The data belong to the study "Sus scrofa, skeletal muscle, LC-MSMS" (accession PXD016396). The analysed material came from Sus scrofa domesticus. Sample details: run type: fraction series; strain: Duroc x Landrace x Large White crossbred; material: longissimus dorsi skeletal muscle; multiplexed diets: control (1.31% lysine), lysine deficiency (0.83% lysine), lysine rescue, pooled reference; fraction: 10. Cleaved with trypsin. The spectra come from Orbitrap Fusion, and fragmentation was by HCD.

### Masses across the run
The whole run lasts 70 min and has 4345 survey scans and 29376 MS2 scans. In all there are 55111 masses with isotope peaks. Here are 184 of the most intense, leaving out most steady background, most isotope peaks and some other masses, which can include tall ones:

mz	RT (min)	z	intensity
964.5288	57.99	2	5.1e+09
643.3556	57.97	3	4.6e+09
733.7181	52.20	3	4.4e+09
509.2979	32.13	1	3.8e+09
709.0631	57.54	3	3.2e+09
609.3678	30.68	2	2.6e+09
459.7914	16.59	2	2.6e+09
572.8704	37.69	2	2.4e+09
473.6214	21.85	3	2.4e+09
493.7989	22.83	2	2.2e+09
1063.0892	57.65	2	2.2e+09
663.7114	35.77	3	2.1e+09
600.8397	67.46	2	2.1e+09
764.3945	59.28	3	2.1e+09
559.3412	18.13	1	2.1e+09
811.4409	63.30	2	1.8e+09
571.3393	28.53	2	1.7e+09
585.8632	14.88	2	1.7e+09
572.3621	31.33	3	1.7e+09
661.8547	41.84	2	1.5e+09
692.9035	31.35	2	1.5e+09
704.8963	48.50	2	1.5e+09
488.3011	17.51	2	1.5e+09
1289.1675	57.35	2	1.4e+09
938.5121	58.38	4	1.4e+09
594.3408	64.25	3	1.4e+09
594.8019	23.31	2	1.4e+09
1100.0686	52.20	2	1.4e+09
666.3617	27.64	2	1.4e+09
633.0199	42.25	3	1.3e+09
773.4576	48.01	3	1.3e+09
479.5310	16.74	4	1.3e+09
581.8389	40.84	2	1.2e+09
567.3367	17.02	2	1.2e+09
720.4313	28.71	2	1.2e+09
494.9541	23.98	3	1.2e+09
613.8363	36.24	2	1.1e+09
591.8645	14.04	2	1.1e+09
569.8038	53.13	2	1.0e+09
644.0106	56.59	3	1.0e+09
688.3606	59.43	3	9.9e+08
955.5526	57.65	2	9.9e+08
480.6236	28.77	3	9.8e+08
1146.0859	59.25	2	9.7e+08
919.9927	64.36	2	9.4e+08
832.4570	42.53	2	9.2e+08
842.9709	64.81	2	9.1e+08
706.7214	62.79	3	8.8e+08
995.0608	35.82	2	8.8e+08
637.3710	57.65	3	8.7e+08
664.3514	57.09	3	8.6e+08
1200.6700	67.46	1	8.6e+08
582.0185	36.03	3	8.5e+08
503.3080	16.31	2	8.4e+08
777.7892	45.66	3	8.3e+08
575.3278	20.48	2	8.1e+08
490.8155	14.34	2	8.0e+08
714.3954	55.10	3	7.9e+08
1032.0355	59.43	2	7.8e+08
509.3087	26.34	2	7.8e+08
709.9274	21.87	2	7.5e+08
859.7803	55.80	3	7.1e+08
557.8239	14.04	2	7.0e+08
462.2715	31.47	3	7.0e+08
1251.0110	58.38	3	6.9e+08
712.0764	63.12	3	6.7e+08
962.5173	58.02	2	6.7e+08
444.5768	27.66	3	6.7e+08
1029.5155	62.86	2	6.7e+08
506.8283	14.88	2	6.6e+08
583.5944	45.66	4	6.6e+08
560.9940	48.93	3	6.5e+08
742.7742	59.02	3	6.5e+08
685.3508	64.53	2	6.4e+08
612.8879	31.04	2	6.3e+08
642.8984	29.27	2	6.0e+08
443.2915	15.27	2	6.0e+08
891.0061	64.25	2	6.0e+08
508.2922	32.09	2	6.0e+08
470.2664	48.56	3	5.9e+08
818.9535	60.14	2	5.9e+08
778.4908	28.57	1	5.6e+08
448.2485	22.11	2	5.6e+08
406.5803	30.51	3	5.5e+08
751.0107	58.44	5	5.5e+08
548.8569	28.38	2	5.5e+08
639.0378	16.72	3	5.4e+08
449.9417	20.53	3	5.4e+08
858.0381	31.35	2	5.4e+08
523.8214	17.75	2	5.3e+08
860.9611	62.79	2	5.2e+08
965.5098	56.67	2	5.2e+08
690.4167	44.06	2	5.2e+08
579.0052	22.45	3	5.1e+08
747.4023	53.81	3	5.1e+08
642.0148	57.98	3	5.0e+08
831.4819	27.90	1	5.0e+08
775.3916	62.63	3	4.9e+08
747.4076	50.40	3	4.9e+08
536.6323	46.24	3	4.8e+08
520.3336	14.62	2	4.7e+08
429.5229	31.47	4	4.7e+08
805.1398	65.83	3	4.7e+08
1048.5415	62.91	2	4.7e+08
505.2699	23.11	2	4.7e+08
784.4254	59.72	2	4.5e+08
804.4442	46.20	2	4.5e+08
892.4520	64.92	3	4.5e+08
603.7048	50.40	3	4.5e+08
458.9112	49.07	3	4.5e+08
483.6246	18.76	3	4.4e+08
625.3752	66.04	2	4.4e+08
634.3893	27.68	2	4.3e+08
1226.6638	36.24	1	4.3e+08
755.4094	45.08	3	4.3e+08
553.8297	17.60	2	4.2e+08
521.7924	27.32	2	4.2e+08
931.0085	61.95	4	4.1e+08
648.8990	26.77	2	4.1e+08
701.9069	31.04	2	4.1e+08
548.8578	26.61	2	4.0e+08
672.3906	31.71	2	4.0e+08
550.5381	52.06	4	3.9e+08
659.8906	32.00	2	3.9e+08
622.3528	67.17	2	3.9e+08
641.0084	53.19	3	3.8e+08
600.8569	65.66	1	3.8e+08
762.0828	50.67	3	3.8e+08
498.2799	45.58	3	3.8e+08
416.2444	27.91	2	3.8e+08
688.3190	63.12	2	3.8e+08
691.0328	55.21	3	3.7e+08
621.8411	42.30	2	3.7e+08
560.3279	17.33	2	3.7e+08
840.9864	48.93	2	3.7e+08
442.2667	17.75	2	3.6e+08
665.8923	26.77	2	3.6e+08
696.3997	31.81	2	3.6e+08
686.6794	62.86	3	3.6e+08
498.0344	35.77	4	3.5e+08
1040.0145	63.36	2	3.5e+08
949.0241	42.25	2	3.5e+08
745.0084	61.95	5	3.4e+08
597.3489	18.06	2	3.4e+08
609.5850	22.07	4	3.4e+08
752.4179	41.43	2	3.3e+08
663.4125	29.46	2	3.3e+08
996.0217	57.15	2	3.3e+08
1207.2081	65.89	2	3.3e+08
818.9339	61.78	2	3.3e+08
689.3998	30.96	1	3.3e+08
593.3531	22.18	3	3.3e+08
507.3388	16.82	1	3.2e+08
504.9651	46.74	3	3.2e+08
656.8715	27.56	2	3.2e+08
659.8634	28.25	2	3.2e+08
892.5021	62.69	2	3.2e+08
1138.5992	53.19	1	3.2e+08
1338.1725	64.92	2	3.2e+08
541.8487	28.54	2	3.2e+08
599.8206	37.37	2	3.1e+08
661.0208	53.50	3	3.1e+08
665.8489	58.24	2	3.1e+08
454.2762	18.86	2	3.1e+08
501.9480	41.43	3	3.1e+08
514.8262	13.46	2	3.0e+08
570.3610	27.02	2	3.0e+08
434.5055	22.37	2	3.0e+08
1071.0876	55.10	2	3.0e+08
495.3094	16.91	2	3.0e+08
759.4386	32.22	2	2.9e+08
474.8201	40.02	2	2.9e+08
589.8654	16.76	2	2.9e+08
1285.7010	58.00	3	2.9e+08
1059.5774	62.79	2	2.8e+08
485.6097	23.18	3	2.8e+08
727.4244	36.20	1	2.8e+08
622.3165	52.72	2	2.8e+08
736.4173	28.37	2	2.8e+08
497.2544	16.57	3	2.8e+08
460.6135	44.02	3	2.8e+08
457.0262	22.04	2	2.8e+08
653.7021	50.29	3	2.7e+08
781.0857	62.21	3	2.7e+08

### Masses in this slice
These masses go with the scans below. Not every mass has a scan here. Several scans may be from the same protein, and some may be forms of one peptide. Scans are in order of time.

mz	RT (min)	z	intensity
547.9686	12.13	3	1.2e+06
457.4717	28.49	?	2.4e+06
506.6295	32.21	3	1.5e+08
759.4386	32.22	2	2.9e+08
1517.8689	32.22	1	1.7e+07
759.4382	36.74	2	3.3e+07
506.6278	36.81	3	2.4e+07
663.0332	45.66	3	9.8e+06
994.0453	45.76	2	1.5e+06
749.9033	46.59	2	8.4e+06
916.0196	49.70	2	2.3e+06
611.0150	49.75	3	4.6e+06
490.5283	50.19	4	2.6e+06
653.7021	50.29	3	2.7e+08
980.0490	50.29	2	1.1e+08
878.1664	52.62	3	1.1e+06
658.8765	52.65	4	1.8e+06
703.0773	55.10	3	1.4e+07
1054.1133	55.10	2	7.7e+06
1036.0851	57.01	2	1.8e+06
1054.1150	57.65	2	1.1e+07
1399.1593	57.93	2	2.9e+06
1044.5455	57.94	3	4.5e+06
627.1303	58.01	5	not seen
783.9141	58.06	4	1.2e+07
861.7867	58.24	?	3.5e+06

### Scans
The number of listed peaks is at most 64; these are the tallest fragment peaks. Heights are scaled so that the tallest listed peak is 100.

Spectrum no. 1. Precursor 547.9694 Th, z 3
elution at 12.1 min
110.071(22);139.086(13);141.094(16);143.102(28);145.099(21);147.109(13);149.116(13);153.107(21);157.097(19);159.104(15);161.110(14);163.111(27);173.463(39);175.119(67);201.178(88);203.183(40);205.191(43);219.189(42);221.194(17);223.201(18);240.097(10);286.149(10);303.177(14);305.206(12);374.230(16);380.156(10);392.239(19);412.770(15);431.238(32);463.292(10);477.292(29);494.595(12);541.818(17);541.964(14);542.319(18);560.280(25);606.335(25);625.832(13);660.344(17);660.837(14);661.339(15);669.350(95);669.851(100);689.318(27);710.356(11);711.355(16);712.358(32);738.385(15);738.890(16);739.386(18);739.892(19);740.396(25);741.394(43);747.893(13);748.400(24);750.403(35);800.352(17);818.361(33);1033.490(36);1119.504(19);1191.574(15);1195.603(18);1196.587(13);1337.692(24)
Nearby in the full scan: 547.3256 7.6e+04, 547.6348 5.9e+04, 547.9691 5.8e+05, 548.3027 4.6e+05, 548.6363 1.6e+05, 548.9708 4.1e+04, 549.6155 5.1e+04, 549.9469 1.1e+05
Fragment matches: 175.12 = y1; 286.15 = y2-NH3; 303.18 = y2; 392.24 = b1; 412.77 = b2++; 431.24 = y3; 477.29 = b3++; 541.82 = b4++; 541.96 = precursor-H2O+++; 542.32 = b4++ isotope; 560.28 = y4; 606.34 = b5++; 625.83 = y7++; 689.32 = y5; 800.35 = y6-H2O; 818.36 = y6
Top candidate: (itraq8)-SK(itraq8)EEEQQR
Estimated probability: 99%
Alternatives: none

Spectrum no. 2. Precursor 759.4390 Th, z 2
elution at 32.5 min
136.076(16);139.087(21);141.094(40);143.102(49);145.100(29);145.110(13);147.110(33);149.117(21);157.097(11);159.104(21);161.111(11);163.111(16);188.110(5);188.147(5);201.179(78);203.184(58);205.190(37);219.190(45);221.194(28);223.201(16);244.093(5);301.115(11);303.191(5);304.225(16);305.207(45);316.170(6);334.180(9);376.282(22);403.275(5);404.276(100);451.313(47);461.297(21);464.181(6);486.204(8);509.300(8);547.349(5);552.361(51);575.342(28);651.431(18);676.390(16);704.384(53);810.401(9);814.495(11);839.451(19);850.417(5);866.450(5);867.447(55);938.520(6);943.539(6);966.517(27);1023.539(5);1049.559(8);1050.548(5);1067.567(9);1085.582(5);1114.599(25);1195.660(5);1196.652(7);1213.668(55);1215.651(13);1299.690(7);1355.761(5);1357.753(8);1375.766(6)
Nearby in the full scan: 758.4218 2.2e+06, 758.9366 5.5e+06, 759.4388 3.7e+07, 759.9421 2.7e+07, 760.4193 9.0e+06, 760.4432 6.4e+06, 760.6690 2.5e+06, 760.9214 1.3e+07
Fragment matches: 136.08 = imm. Y; 301.12 = internal GNE; 376.28 = a1; 404.28 = b1; 451.31 = y1; 461.30 = b2; 547.35 = a3; 552.36 = y2; 575.34 = b3; 651.43 = y3; 676.39 = a4; 704.38 = b4; 814.50 = y4; 839.45 = a5; 850.42 = b5-NH3; 867.45 = b5; 938.52 = a6; 943.54 = y5; 966.52 = b6; 1049.56 = b7-H2O; 1050.55 = b7-NH3; 1067.57 = b7; 1114.60 = y7
Top candidate: (itraq8)-VGNEYVTK(itraq8)
Estimated probability: 99%
Alternatives: none

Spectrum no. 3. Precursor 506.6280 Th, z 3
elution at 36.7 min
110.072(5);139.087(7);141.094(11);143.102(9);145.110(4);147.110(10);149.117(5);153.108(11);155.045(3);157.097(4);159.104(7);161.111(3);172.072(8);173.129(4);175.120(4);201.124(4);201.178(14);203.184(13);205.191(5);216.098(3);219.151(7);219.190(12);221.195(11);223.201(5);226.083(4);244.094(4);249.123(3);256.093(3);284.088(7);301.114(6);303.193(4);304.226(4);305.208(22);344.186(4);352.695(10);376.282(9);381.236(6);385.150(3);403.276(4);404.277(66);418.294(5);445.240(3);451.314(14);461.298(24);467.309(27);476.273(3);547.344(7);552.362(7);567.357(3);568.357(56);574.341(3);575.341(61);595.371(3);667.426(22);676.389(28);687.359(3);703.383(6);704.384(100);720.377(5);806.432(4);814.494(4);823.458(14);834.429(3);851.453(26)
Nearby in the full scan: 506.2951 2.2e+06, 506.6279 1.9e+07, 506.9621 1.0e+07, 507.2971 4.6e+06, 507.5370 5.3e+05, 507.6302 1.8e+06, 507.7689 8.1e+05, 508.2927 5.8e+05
Same neutral mass as scan 2, in a different charge state, but 4 min later. The peaks in common include that scan's b1, b2, b3, b4, y1, y2 and y4.
Fragment matches: 301.11 = internal GNE; 305.21 = tag ion; 376.28 = a1; 404.28 = b1; 451.31 = y1; 461.30 = b2; 547.34 = a3; 552.36 = y2; 575.34 = b3; 676.39 = a4; 687.36 = b4-NH3; 704.38 = b4; 814.49 = y4
Top candidate: (itraq8)-VGNEYVTK(itraq8)
Estimated probability: 99%
Alternatives: none

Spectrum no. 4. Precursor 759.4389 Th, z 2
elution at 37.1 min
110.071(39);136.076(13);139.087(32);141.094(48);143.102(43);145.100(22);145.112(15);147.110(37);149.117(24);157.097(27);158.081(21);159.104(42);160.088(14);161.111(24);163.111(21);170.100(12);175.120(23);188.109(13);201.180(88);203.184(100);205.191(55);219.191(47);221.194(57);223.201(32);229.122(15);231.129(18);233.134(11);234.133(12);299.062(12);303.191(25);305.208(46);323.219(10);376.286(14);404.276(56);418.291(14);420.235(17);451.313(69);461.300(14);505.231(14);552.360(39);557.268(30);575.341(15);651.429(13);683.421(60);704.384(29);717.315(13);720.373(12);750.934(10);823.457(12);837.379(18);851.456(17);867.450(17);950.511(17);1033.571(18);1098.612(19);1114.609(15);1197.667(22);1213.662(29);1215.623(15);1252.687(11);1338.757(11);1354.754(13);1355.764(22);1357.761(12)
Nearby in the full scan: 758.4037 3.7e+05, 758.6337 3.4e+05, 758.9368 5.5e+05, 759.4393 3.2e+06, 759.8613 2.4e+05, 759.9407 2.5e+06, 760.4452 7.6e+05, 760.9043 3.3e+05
The same precursor as scan 2, but 5 min later. The peaks in common include that scan's b2, b3, b4, b5, y1, y2, y3 and y7.
Fragment matches: 136.08 = imm. Y; 305.21 = tag ion; 376.29 = a1; 404.28 = b1; 451.31 = y1; 461.30 = b2; 552.36 = y2; 575.34 = b3; 651.43 = y3; 704.38 = b4; 750.93 = precursor-NH3++; 867.45 = b5; 1114.61 = y7
Top candidate: (itraq8)-VGNEYVTK(itraq8)
Estimated probability: 99%
Alternatives: none

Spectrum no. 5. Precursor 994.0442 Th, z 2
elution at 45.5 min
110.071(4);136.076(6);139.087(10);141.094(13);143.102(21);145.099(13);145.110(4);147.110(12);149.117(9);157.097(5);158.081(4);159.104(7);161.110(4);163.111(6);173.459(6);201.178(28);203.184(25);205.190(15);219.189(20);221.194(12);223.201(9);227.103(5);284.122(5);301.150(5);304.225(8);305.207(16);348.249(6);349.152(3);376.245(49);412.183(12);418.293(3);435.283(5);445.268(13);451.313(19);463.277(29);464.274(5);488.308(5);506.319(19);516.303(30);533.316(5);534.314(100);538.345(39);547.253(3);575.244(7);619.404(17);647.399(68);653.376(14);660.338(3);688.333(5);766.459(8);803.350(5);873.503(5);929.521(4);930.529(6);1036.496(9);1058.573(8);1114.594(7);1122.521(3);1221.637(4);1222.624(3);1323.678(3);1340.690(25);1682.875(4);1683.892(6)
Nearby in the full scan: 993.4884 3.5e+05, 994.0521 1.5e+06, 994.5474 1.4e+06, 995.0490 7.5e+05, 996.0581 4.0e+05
Fragment matches: 136.08 = imm. Y; 227.10 = internal PE; 284.12 = internal PEG; 348.25 = a1; 376.25 = b1; 435.28 = a2; 445.27 = b2-H2O; 451.31 = y1; 463.28 = b2; 506.32 = a3; 516.30 = b3-H2O; 534.31 = b3; 538.35 = y2; 575.24 = internal PEGQY; 619.40 = a4; 647.40 = b4; 653.38 = y3; 766.46 = y4; 873.50 = b6; 929.52 = y5; 930.53 = b7; 1058.57 = b8; 1114.59 = y7; 1221.64 = b9; 1323.68 = y9-NH3; 1340.69 = y9
Top candidate: (itraq8)-ASAIPEGQYIDSK(itraq8)
Estimated probability: 99%
Alternatives: none

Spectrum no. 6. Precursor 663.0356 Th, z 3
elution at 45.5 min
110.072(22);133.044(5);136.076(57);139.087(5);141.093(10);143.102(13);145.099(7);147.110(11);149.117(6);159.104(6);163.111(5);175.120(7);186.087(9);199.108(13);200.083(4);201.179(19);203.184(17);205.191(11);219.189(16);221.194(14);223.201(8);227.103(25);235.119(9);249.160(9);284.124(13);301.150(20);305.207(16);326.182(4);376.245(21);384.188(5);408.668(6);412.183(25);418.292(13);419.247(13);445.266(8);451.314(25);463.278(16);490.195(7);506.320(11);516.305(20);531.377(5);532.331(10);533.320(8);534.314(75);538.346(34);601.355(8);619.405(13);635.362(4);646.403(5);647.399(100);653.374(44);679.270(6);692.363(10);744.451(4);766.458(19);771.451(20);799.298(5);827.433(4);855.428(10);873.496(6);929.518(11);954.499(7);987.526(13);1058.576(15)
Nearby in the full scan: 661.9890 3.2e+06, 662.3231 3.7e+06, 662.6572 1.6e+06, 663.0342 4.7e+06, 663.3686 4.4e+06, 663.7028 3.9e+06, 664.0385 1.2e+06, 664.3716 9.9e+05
Same neutral mass as scan 5, at another charge and at about the same time. Recurring here: scan 5's b4, b6, b8, y1, y2, y3, y4 and y5.
Fragment matches: 136.08 = imm. Y; 186.09 = internal GQ; 199.11 = internal PE-CO; 227.10 = internal PE; 284.12 = internal PEG; 376.25 = b1; 412.18 = internal PEGQ; 445.27 = b2-H2O; 451.31 = y1; 463.28 = b2; 506.32 = a3; 516.31 = b3-H2O; 534.31 = b3; 538.35 = y2; 619.41 = a4; 635.36 = y3-H2O; 647.40 = b4; 653.37 = y3; 744.45 = b5; 766.46 = y4; 873.50 = b6; 929.52 = y5; 1058.58 = b8
Top candidate: (itraq8)-ASAIPEGQYIDSK(itraq8)
Estimated probability: 99%
Alternatives: none

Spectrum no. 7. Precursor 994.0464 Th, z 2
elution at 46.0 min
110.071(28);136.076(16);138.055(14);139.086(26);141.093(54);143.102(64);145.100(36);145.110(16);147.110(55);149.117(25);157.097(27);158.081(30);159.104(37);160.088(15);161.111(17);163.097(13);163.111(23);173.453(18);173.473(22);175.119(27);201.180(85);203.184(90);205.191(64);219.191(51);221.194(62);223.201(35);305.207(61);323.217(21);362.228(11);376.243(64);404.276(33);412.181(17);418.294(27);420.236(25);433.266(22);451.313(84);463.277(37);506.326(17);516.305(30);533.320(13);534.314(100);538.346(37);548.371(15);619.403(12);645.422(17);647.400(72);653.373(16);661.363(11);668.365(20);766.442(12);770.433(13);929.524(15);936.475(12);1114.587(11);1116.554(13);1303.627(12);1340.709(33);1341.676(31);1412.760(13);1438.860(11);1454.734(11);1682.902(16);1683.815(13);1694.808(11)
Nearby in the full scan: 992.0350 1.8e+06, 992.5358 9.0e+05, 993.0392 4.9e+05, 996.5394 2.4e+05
Same precursor as scan 5. The peaks in common include scan 5's b4, y1, y2, y3, y4, y5, y7 and y9.
Fragment matches: 136.08 = imm. Y; 376.24 = b1; 412.18 = internal PEGQ; 451.31 = y1; 463.28 = b2; 506.33 = a3; 516.31 = b3-H2O; 534.31 = b3; 538.35 = y2; 619.40 = a4; 647.40 = b4; 653.37 = y3; 766.44 = y4; 929.52 = y5; 1114.59 = y7; 1340.71 = y9
Top candidate: (itraq8)-ASAIPEGQYIDSK(itraq8)
Estimated probability: 99%
Alternatives: none

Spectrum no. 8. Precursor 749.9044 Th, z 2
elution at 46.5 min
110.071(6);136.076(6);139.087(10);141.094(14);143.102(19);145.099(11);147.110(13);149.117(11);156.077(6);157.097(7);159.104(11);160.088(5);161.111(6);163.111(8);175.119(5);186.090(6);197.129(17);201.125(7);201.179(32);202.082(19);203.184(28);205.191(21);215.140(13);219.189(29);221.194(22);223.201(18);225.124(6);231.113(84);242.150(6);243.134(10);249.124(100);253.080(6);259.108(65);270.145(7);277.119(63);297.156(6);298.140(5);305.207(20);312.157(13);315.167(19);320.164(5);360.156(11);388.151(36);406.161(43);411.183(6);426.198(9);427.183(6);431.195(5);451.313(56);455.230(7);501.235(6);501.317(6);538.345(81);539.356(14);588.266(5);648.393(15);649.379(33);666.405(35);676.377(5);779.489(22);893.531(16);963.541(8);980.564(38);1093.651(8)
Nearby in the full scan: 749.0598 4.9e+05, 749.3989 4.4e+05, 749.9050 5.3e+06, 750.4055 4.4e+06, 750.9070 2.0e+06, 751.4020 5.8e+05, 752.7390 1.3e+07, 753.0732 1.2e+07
Fragment matches: 202.08 = internal SN; 215.14 = internal EI-CO; 225.12 = internal EI-H2O; 242.15 = internal LQ; 243.13 = internal EI; 249.12 = a2; 259.11 = b2-H2O; 277.12 = b2; 297.16 = internal ISN-H2O; 315.17 = internal ISN; 388.15 = b3-H2O; 406.16 = b3; 451.31 = y1; 501.24 = b4-H2O; 538.35 = y2; 588.27 = b5-H2O; 648.39 = y3-H2O; 649.38 = y3-NH3; 666.41 = y3; 676.38 = y9-H2O++; 779.49 = y4; 893.53 = y5; 963.54 = y6-NH3; 980.56 = y6; 1093.65 = y7
Top candidate: EFEISNLQSK(itraq8)
Estimated probability: 50%
Alternatives: EFELSNLQSK(itraq8), probability 50%

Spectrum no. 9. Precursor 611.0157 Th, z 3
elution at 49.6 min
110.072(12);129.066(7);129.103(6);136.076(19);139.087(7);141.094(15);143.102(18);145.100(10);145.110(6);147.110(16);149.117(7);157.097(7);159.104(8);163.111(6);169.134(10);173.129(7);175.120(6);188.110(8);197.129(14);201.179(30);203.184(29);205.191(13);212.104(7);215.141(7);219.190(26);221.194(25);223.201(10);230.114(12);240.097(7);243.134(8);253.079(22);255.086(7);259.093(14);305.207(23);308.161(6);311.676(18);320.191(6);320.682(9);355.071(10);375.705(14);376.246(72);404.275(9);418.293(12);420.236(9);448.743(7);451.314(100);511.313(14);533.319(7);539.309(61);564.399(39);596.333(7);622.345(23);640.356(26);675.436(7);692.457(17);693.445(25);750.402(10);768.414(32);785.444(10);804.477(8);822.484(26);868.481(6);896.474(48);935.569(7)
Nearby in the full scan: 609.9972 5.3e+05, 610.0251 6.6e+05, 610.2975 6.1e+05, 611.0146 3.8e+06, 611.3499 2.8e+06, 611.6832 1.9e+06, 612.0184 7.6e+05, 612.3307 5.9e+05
Fragment matches: 136.08 = imm. Y; 212.10 = internal TQ-H2O; 230.11 = internal TQ; 243.13 = internal IE; 259.09 = internal EE; 376.25 = b1; 451.31 = y1; 511.31 = a2; 539.31 = b2; 564.40 = y2; 622.35 = b3-H2O; 640.36 = b3; 675.44 = y3-H2O; 693.45 = y3; 750.40 = b4-H2O; 768.41 = b4; 804.48 = y4-H2O; 822.48 = y4; 868.48 = a5; 896.47 = b5; 935.57 = y5
Top candidate: (itraq8)-AYTQQIEELK(itraq8)
Estimated probability: 99%
Alternatives: none

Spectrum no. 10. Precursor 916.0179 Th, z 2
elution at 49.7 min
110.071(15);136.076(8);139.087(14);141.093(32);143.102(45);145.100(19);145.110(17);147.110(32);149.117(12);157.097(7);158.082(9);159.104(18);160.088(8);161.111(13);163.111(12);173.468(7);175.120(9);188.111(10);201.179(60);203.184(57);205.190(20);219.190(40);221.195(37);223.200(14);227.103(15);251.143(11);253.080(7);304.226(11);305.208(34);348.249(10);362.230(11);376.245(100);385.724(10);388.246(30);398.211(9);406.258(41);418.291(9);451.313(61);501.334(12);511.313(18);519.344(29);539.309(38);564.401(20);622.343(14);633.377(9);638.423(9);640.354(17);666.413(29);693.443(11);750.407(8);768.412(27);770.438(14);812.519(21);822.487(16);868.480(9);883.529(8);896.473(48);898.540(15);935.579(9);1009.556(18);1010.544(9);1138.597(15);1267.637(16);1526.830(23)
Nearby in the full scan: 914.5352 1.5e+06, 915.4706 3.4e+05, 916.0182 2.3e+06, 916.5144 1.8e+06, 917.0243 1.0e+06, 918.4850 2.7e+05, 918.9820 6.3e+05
The same neutral mass as scan 9, at another charge and at about the same time. Shared peaks include that scan's b3, b4, b5, y1, y2, y3, y4 and y5.
Fragment matches: 136.08 = imm. Y; 348.25 = a1; 376.25 = b1; 451.31 = y1; 511.31 = a2; 539.31 = b2; 564.40 = y2; 622.34 = b3-H2O; 640.35 = b3; 693.44 = y3; 750.41 = b4-H2O; 768.41 = b4; 822.49 = y4; 868.48 = a5; 896.47 = b5; 935.58 = y5; 1009.56 = b6; 1138.60 = b7; 1267.64 = b8
Top candidate: (itraq8)-AYTQQIEELK(itraq8)
Estimated probability: 99%
Alternatives: none

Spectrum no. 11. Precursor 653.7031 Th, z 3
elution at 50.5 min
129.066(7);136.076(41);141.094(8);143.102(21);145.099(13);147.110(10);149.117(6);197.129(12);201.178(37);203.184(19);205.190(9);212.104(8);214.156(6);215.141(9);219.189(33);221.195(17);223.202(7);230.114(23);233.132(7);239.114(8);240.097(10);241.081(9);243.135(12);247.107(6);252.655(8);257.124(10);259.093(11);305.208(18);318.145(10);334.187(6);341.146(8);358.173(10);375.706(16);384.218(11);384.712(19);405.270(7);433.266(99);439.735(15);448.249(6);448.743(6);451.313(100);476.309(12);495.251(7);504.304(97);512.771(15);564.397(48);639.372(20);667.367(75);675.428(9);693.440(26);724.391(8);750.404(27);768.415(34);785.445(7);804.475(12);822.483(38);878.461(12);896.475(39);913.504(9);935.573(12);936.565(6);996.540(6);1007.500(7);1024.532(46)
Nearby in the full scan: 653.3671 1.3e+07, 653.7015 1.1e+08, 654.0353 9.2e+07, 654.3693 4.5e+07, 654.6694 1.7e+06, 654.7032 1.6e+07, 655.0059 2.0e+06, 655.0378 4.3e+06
Relative to scan 9, the neutral mass is about 128.06 Da heavier. Recurring here: that scan's y1, y2, y3, y4 and y5. Shifted by that mass: scan 9's b1 to 504.30 (b2 here), b2 to 667.37 (b3 here), b3 to 768.42 (b4 here), b4 to 896.48 (b5 here), b5 to 1024.53 (b6 here).
Fragment matches: 136.08 = imm. Y; 212.10 = internal TQ-H2O; 230.11 = internal TQ; 241.08 = internal EE-H2O; 243.14 = internal IE; 257.12 = internal QQ; 259.09 = internal EE; 358.17 = internal TQQ; 405.27 = a1; 433.27 = b1; 451.31 = y1; 476.31 = a2; 504.30 = b2; 564.40 = y2; 639.37 = a3; 667.37 = b3; 675.43 = y3-H2O; 693.44 = y3; 750.40 = b4-H2O; 768.42 = b4; 804.48 = y4-H2O; 822.48 = y4; 878.46 = b5-H2O; 896.48 = b5; 935.57 = y5; 996.54 = a6; 1007.50 = b6-NH3; 1024.53 = b6
Top candidate: (itraq8)-QAYTQQIEELK(itraq8)
Estimated probability: 99%
Alternatives: none

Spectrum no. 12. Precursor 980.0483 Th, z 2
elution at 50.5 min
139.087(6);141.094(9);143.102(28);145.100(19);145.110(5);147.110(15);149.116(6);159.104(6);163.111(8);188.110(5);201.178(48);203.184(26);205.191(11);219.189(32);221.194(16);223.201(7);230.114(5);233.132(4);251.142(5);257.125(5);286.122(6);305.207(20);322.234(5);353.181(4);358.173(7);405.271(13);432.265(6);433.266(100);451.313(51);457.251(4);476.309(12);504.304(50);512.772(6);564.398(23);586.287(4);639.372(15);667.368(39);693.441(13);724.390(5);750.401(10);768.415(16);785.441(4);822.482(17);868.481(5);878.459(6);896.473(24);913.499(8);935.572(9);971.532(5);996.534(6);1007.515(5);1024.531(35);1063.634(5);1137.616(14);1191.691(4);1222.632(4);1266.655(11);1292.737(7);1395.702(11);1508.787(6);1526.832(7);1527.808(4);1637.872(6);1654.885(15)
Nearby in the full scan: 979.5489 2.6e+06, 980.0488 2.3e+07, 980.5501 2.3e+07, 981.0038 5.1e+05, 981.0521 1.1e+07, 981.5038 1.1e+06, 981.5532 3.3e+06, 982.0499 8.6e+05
The same neutral mass as scan 11, in a different charge state and at about the same time. The peaks in common include scan 11's b4, b5, b6, y1, y2, y3, y4 and y5.
Fragment matches: 230.11 = internal TQ; 257.13 = internal QQ; 358.17 = internal TQQ; 405.27 = a1; 433.27 = b1; 451.31 = y1; 476.31 = a2; 504.30 = b2; 564.40 = y2; 639.37 = a3; 667.37 = b3; 693.44 = y3; 750.40 = b4-H2O; 768.42 = b4; 822.48 = y4; 868.48 = a5; 878.46 = b5-H2O; 896.47 = b5; 935.57 = y5; 971.53 = precursor-NH3++; 996.53 = a6; 1007.52 = b6-NH3; 1024.53 = b6; 1063.63 = y6; 1137.62 = b7; 1191.69 = y7; 1266.66 = b8; 1292.74 = y8; 1395.70 = b9; 1508.79 = b10; 1526.83 = y10
Top candidate: (itraq8)-QAYTQQIEELK(itraq8)
Estimated probability: 99%
Alternatives: none

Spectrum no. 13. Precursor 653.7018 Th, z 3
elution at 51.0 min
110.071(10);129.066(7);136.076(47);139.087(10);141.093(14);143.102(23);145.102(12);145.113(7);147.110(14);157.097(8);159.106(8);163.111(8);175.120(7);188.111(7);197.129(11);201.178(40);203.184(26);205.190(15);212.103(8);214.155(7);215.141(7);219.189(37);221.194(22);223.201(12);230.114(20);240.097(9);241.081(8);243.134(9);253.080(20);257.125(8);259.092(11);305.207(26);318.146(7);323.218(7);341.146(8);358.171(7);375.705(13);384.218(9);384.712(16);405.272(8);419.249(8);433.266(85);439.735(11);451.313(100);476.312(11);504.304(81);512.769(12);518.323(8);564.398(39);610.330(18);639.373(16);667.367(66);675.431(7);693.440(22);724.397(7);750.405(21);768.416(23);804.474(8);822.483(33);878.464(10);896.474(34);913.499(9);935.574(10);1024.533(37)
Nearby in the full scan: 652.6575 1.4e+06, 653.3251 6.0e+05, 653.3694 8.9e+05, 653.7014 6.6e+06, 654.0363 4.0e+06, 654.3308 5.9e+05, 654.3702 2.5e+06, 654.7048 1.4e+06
Same neutral mass as scan 12, in a different charge state and at about the same time. Shared peaks include scan 12's b4, b5, b6, y1, y2, y3, y4 and y5.
Fragment matches: 136.08 = imm. Y; 212.10 = internal TQ-H2O; 230.11 = internal TQ; 241.08 = internal EE-H2O; 243.13 = internal IE; 257.13 = internal QQ; 259.09 = internal EE; 358.17 = internal TQQ; 405.27 = a1; 433.27 = b1; 451.31 = y1; 476.31 = a2; 504.30 = b2; 564.40 = y2; 639.37 = a3; 667.37 = b3; 675.43 = y3-H2O; 693.44 = y3; 750.41 = b4-H2O; 768.42 = b4; 804.47 = y4-H2O; 822.48 = y4; 878.46 = b5-H2O; 896.47 = b5; 935.57 = y5; 1024.53 = b6
Top candidate: (itraq8)-QAYTQQIEELK(itraq8)
Estimated probability: 99%
Alternatives: none

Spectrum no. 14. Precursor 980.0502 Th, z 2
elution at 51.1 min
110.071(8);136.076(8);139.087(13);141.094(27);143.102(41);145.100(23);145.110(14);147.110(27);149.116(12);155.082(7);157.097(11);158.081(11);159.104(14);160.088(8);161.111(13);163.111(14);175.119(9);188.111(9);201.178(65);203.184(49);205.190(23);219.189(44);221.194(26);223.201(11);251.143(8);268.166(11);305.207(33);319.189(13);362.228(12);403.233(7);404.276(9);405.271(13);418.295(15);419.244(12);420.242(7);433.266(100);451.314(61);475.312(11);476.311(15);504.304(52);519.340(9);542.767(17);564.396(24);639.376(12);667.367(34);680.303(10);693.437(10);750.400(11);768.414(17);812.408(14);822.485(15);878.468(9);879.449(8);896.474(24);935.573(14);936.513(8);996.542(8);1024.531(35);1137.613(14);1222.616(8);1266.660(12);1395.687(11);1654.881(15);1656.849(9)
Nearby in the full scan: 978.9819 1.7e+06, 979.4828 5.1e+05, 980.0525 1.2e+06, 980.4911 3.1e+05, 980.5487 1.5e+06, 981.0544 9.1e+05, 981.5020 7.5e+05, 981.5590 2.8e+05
The same neutral mass as scan 11, at another charge. Shared peaks include that scan's b4, b5, b6, y1, y2, y3, y4 and y5.
Fragment matches: 136.08 = imm. Y; 405.27 = a1; 433.27 = b1; 451.31 = y1; 476.31 = a2; 504.30 = b2; 564.40 = y2; 639.38 = a3; 667.37 = b3; 693.44 = y3; 750.40 = b4-H2O; 768.41 = b4; 822.49 = y4; 878.47 = b5-H2O; 879.45 = b5-NH3; 896.47 = b5; 935.57 = y5; 1024.53 = b6; 1137.61 = b7; 1266.66 = b8; 1395.69 = b9
Top candidate: (itraq8)-QAYTQQIEELK(itraq8)
Estimated probability: 99%
Alternatives: none

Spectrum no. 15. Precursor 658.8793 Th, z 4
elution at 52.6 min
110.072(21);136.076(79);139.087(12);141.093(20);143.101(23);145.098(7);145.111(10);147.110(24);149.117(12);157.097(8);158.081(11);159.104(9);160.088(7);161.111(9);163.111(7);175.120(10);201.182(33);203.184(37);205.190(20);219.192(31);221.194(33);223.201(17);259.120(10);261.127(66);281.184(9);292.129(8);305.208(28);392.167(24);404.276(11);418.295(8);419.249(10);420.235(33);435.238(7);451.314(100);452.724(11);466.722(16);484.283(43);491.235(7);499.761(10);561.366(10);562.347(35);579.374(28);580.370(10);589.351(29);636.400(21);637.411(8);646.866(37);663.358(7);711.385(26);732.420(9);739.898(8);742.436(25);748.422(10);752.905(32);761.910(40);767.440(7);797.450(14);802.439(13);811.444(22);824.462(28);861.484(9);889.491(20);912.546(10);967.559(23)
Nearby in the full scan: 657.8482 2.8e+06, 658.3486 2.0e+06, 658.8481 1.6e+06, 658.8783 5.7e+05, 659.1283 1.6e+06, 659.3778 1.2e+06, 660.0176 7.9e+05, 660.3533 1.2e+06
Fragment matches: 136.08 = imm. Y; 305.21 = tag ion; 419.25 = b1; 451.31 = y1; 562.35 = y2-NH3; 579.37 = y2; 711.39 = b7++; 742.44 = y3; 752.91 = b8-H2O++; 761.91 = b8++; 802.44 = b9-H2O++; 811.44 = b9++; 889.49 = b11++; 912.55 = y5
Top candidate: (itraq8)-NK(itraq8)DP(ox)LNDTVVGLYQK(itraq8)
Estimated probability: 70%
Alternatives: anything else, probability 30%

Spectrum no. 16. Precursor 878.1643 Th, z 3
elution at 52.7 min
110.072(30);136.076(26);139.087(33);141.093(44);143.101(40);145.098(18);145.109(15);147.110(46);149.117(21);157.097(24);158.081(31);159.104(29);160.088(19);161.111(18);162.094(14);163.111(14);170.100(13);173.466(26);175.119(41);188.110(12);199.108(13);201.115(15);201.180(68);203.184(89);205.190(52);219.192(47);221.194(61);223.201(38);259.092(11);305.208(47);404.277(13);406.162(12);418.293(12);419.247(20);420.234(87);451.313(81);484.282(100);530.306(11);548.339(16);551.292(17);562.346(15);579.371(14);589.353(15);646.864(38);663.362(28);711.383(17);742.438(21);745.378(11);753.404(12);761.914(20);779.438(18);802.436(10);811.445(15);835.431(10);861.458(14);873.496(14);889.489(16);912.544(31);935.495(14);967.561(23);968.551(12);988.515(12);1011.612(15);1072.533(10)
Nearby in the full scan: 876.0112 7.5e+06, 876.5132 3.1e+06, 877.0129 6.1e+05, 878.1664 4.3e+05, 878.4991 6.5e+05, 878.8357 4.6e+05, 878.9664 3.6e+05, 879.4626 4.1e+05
Fragment matches: 136.08 = imm. Y; 305.21 = tag ion; 419.25 = b1; 451.31 = y1; 562.35 = y2-NH3; 579.37 = y2; 711.38 = b7++; 742.44 = y3; 753.40 = b8-NH3++; 761.91 = b8++; 802.44 = b9-H2O++; 811.45 = b9++; 889.49 = b11++; 912.54 = y5; 1011.61 = y6
Top candidate: (itraq8)-NK(itraq8)DP(ox)LNDTVVGLYQK(itraq8)
Estimated probability: 70%
Alternatives: anything else, probability 30%

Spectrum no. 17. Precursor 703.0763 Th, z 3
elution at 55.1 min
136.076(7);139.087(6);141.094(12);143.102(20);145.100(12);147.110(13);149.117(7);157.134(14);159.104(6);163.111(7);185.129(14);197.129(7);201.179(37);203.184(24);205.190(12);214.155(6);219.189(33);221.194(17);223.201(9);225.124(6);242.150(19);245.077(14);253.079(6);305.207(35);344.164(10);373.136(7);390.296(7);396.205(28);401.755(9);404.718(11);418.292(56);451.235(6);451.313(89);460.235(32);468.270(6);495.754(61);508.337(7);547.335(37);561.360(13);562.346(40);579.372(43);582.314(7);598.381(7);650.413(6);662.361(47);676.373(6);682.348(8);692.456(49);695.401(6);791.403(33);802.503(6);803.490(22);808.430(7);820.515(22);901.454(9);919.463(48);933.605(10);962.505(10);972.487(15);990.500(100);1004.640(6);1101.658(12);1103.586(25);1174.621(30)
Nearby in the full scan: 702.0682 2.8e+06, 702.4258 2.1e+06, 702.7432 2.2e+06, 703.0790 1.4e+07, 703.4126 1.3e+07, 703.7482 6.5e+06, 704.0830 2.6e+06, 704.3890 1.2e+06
Fragment matches: 157.13 = internal AL-CO; 185.13 = internal AL; 214.16 = internal IQ-CO; 242.15 = internal IQ; 245.08 = internal ED; 373.14 = internal DEQ; 390.30 = a1; 418.29 = b1; 451.31 = y1; 547.34 = b2; 561.36 = y2-H2O; 562.35 = y2-NH3; 579.37 = y2; 662.36 = b3; 692.46 = y3; 791.40 = b4; 802.50 = y4-H2O; 803.49 = y4-NH3; 820.52 = y4; 901.45 = b5-H2O; 919.46 = b5; 933.61 = y5; 962.51 = a6; 972.49 = b6-H2O; 990.50 = b6; 1004.64 = y6; 1103.59 = b7; 1174.62 = b8
Top candidate: (itraq8)-IEDEQALAIQLQK(itraq8)
Estimated probability: 50%
Alternatives: (itraq8)-IEDEQALALQLQK(itraq8), probability 50%

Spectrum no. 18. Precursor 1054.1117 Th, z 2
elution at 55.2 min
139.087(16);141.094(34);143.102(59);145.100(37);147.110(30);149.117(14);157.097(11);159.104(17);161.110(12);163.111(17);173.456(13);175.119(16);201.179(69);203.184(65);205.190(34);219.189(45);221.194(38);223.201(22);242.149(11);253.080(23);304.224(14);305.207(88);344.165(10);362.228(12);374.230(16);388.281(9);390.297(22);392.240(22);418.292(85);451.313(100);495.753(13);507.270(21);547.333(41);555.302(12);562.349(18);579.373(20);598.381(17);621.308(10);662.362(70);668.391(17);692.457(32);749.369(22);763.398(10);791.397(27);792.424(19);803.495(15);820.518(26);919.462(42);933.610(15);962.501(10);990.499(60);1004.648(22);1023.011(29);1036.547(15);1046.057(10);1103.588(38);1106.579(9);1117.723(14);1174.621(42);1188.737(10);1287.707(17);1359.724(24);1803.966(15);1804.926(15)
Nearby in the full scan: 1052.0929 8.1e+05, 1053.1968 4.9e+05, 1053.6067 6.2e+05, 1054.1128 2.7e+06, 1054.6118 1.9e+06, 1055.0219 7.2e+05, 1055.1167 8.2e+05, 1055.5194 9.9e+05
Fragment matches: 242.15 = internal IQ; 390.30 = a1; 418.29 = b1; 451.31 = y1; 547.33 = b2; 562.35 = y2-NH3; 579.37 = y2; 662.36 = b3; 692.46 = y3; 791.40 = b4; 803.50 = y4-NH3; 820.52 = y4; 919.46 = b5; 933.61 = y5; 962.50 = a6; 990.50 = b6; 1004.65 = y6; 1103.59 = b7; 1117.72 = y7; 1174.62 = b8; 1188.74 = y8; 1287.71 = b9
Top candidate: (itraq8)-IEDEQALAIQLQK(itraq8)
Estimated probability: 50%
Alternatives: (itraq8)-IEDEQALALQLQK(itraq8), probability 50%

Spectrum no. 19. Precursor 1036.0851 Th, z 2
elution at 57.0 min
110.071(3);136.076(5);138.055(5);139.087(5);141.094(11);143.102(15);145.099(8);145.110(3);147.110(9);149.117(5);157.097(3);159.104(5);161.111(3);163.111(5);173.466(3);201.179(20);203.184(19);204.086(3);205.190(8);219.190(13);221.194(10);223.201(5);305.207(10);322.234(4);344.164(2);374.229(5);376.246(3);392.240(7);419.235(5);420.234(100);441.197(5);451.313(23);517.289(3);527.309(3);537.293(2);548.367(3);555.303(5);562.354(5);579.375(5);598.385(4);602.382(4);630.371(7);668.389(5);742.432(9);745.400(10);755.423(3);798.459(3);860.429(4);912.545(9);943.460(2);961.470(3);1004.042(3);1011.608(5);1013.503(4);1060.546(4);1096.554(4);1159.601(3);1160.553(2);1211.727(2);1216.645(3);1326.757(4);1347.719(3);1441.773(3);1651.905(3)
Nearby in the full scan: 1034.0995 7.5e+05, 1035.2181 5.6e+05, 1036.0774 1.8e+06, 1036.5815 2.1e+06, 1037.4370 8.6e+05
Fragment matches: 136.08 = imm. Y; 157.10 = internal VG; 392.24 = a1; 420.23 = b1; 441.20 = internal PLN(deam)D; 451.31 = y1; 517.29 = b2; 562.35 = y2-NH3; 579.38 = y2; 602.38 = a3; 630.37 = b3; 742.43 = y3; 745.40 = b4; 860.43 = b5; 912.55 = y5; 943.46 = b6-H2O; 961.47 = b6; 1011.61 = y6; 1060.55 = b7; 1159.60 = b8; 1211.73 = y8; 1216.65 = b9; 1326.76 = y9; 1441.77 = y10; 1651.91 = y12
Top candidate: (itraq8)-DPLN(deam)DTVVGLYQK(itraq8)
Estimated probability: 90%
Alternatives: none

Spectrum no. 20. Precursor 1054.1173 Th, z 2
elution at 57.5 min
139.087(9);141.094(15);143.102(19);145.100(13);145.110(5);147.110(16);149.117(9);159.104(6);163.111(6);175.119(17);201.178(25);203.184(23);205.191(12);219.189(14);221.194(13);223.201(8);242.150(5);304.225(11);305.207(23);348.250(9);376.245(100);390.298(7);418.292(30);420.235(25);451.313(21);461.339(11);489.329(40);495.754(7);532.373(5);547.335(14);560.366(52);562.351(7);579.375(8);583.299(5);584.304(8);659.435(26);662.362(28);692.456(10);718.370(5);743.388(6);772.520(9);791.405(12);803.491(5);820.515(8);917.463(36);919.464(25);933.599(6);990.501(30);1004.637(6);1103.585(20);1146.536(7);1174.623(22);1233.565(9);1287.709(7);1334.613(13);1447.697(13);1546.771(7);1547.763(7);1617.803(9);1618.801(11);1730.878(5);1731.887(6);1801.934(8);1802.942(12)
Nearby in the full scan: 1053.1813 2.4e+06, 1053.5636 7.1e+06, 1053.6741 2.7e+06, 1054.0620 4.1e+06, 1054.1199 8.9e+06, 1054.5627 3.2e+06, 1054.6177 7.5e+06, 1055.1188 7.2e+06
Fragment matches: 390.30 = a1; 418.29 = b1; 451.31 = y1; 547.34 = b2; 562.35 = y2-NH3; 579.38 = y2; 662.36 = b3; 692.46 = y3; 791.41 = b4; 803.49 = y4-NH3; 820.52 = y4; 919.46 = b5; 933.60 = y5; 990.50 = b6; 1004.64 = y6; 1103.59 = b7; 1174.62 = b8; 1287.71 = b9
Top candidate: (itraq8)-IEDEQALAIQLQK(itraq8)
Estimated probability: 50%
Alternatives: (itraq8)-IEDEQALALQLQK(itraq8), probability 50%
Another precursor seems to contribute: (itraq8)-AIAVLTSGGDAQGMNAAVR (2+, m/z 1053.57): 175.12 = y1; 489.33 = b2; 560.37 = b3; 659.44 = b4; 772.52 = b5; 917.46 = y9; 1233.57 = y13; 1334.61 = y14; 1447.70 = y15; 1617.80 = y17; 1730.88 = y18

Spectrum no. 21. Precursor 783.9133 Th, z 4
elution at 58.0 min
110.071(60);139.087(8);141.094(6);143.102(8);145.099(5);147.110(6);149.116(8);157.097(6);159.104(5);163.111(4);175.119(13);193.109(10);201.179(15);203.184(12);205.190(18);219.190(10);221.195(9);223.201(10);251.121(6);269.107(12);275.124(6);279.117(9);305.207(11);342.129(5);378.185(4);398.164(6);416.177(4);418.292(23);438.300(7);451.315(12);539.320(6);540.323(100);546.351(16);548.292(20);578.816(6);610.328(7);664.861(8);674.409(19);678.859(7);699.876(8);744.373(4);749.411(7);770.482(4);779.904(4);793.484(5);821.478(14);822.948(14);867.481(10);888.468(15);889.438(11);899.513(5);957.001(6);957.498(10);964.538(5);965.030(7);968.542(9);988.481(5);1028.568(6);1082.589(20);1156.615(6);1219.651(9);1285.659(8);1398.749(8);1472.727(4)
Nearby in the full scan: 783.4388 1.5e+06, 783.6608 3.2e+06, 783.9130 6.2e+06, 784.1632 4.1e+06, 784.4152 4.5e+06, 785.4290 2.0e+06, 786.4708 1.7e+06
Fragment matches: 110.07 = imm. H; 175.12 = y1; 251.12 = internal MF-CO; 269.11 = internal HM; 275.12 = internal HH; 279.12 = internal MF; 378.19 = internal MFV; 418.29 = b1; 546.35 = b2; 578.82 = y6++; 610.33 = b7++; 674.41 = b3; 678.86 = b8++; 699.88 = y8++; 744.37 = b9++; 749.41 = y9++; 770.48 = y3; 793.48 = a4; 821.48 = b4; 822.95 = y10++; 888.47 = y11++; 899.51 = y4; 957.00 = y12++; 957.50 = y12++ isotope; 968.54 = b5; 1028.57 = y5; 1082.59 = b6; 1156.62 = y6; 1219.65 = b7; 1285.66 = y7; 1398.75 = y8
Top candidate: (itraq8)-LQQFFNHHMFVLEQEEYK(itraq8)R isolated at M+1
Estimated probability: 99%
Alternatives: none

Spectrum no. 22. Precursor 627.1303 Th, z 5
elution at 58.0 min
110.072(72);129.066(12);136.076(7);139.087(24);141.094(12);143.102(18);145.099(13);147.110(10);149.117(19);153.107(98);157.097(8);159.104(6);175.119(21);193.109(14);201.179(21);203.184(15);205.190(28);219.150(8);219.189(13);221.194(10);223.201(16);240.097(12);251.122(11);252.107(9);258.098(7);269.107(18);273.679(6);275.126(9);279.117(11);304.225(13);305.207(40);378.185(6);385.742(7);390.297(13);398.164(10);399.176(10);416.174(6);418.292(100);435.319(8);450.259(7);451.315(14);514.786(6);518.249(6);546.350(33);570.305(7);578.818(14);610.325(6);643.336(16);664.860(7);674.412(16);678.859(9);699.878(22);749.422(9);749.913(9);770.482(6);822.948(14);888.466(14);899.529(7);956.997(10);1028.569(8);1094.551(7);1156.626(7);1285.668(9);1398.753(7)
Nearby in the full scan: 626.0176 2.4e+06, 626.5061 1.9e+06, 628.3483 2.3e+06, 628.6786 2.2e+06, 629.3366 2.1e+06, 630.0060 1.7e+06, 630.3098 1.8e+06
Fragment matches: 110.07 = imm. H; 136.08 = imm. Y; 175.12 = y1; 251.12 = internal MF-CO; 252.11 = internal NH; 269.11 = internal HM; 275.13 = internal HH; 279.12 = internal MF; 378.19 = internal MFV; 385.74 = y3++; 390.30 = a1; 399.18 = internal FNH; 416.17 = internal HMF; 418.29 = b1; 450.26 = y4++; 514.79 = y5++; 546.35 = b2; 570.31 = y6-NH3++; 578.82 = y6++; 610.33 = b7++; 643.34 = y7++; 674.41 = b3; 678.86 = b8++; 699.88 = y8++; 749.42 = y9++; 770.48 = y3; 822.95 = y10++; 888.47 = y11++; 899.53 = y4; 957.00 = y12++; 1028.57 = y5; 1156.63 = y6; 1285.67 = y7; 1398.75 = y8
Top candidate: (itraq8)-LQQFFNHHMFVLEQEEYK(itraq8)R
Estimated probability: 99%
Alternatives: none

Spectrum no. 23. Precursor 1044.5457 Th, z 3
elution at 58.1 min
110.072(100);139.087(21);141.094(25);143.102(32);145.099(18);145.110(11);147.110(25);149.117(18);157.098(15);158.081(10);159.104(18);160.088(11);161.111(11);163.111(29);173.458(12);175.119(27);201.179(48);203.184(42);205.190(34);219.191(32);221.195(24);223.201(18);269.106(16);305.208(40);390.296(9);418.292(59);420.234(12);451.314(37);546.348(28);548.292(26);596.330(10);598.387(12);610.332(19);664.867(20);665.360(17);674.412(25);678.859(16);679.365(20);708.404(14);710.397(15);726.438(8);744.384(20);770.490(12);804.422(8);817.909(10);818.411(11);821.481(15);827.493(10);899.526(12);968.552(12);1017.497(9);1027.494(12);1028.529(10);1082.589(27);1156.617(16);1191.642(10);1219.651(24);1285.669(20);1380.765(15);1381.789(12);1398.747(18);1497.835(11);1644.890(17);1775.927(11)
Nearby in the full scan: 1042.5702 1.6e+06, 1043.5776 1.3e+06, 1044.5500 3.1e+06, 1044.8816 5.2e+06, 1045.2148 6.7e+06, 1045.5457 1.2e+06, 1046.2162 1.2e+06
Same neutral mass as scan 22, at another charge and at about the same time. The peaks in common include scan 22's b7++, b8++, y1, y3, y4, y6, y7 and y8.
Fragment matches: 110.07 = imm. H; 175.12 = y1; 390.30 = a1; 418.29 = b1; 546.35 = b2; 610.33 = b7++; 674.41 = b3; 678.86 = b8++; 679.37 = b8++ isotope; 744.38 = b9++; 770.49 = y3; 817.91 = b10++; 818.41 = b10++ isotope; 821.48 = b4; 899.53 = y4; 968.55 = b5; 1082.59 = b6; 1156.62 = y6; 1219.65 = b7; 1285.67 = y7; 1380.77 = y8-H2O; 1398.75 = y8; 1497.84 = y9; 1644.89 = y10; 1775.93 = y11
Top candidate: (itraq8)-LQQFFNHHMFVLEQEEYK(itraq8)R
Estimated probability: 99%
Alternatives: none

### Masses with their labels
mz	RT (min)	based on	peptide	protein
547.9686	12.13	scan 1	(itraq8)-SK(itraq8)EEEQQR	MYH2
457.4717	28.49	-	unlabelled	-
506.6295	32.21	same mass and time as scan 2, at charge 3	(itraq8)-VGNEYVTK(itraq8)	MYH2 (or a close relative)
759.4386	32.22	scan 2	(itraq8)-VGNEYVTK(itraq8)	MYH2 (or a close relative)
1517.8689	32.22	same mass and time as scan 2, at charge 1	(itraq8)-VGNEYVTK(itraq8)	MYH2 (or a close relative)
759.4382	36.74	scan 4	(itraq8)-VGNEYVTK(itraq8)	MYH2 (or a close relative)
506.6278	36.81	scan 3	(itraq8)-VGNEYVTK(itraq8)	MYH2 (or a close relative)
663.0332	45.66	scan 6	(itraq8)-ASAIPEGQYIDSK(itraq8)	MYH2
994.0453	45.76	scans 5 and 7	(itraq8)-ASAIPEGQYIDSK(itraq8)	MYH2
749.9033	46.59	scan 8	EFEISNLQSK(itraq8) (I or L uncertain)	MYH2
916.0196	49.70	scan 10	(itraq8)-AYTQQIEELK(itraq8)	MYH2
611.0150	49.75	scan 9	(itraq8)-AYTQQIEELK(itraq8)	MYH2
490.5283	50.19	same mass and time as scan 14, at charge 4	(itraq8)-QAYTQQIEELK(itraq8)	MYH2
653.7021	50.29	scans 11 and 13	(itraq8)-QAYTQQIEELK(itraq8)	MYH2
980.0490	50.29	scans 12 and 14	(itraq8)-QAYTQQIEELK(itraq8)	MYH2
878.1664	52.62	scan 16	(itraq8)-NK(itraq8)DP(ox)LNDTVVGLYQK(itraq8) (uncertain)	MYH2, if the peptide is right
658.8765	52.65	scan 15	(itraq8)-NK(itraq8)DP(ox)LNDTVVGLYQK(itraq8) (uncertain)	MYH2, if the peptide is right
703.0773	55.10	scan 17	(itraq8)-IEDEQALAIQLQK(itraq8) (I or L uncertain)	MYH2
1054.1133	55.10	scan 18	(itraq8)-IEDEQALAIQLQK(itraq8) (I or L uncertain)	MYH2
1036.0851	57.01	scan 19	(itraq8)-DPLN(deam)DTVVGLYQK(itraq8)	MYH2
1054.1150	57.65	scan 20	(itraq8)-IEDEQALAIQLQK(itraq8) (I or L uncertain)	MYH2
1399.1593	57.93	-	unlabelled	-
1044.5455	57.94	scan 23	(itraq8)-LQQFFNHHMFVLEQEEYK(itraq8)R	MYH2
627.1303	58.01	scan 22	(itraq8)-LQQFFNHHMFVLEQEEYK(itraq8)R	MYH2
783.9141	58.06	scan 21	(itraq8)-LQQFFNHHMFVLEQEEYK(itraq8)R isolated at M+1	MYH2
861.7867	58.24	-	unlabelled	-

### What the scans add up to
- Scans 1, 2, 3, 4, 5, 6, 7, 8, 9, 10, 11, 12, 13, 14, 17, 18, 19, 20, 21, 22 and 23: 9 peptides of Myosin-2 (MYH2, Q9TV63). These scans cover residues 409-416, 488-506, 602-614, 731-743, 1088-1110, 1265-1272 and 1310-1320 of its 1939 residues. 1 of the peptides could also come from a close relative. Scans 15 and 16 may belong here too.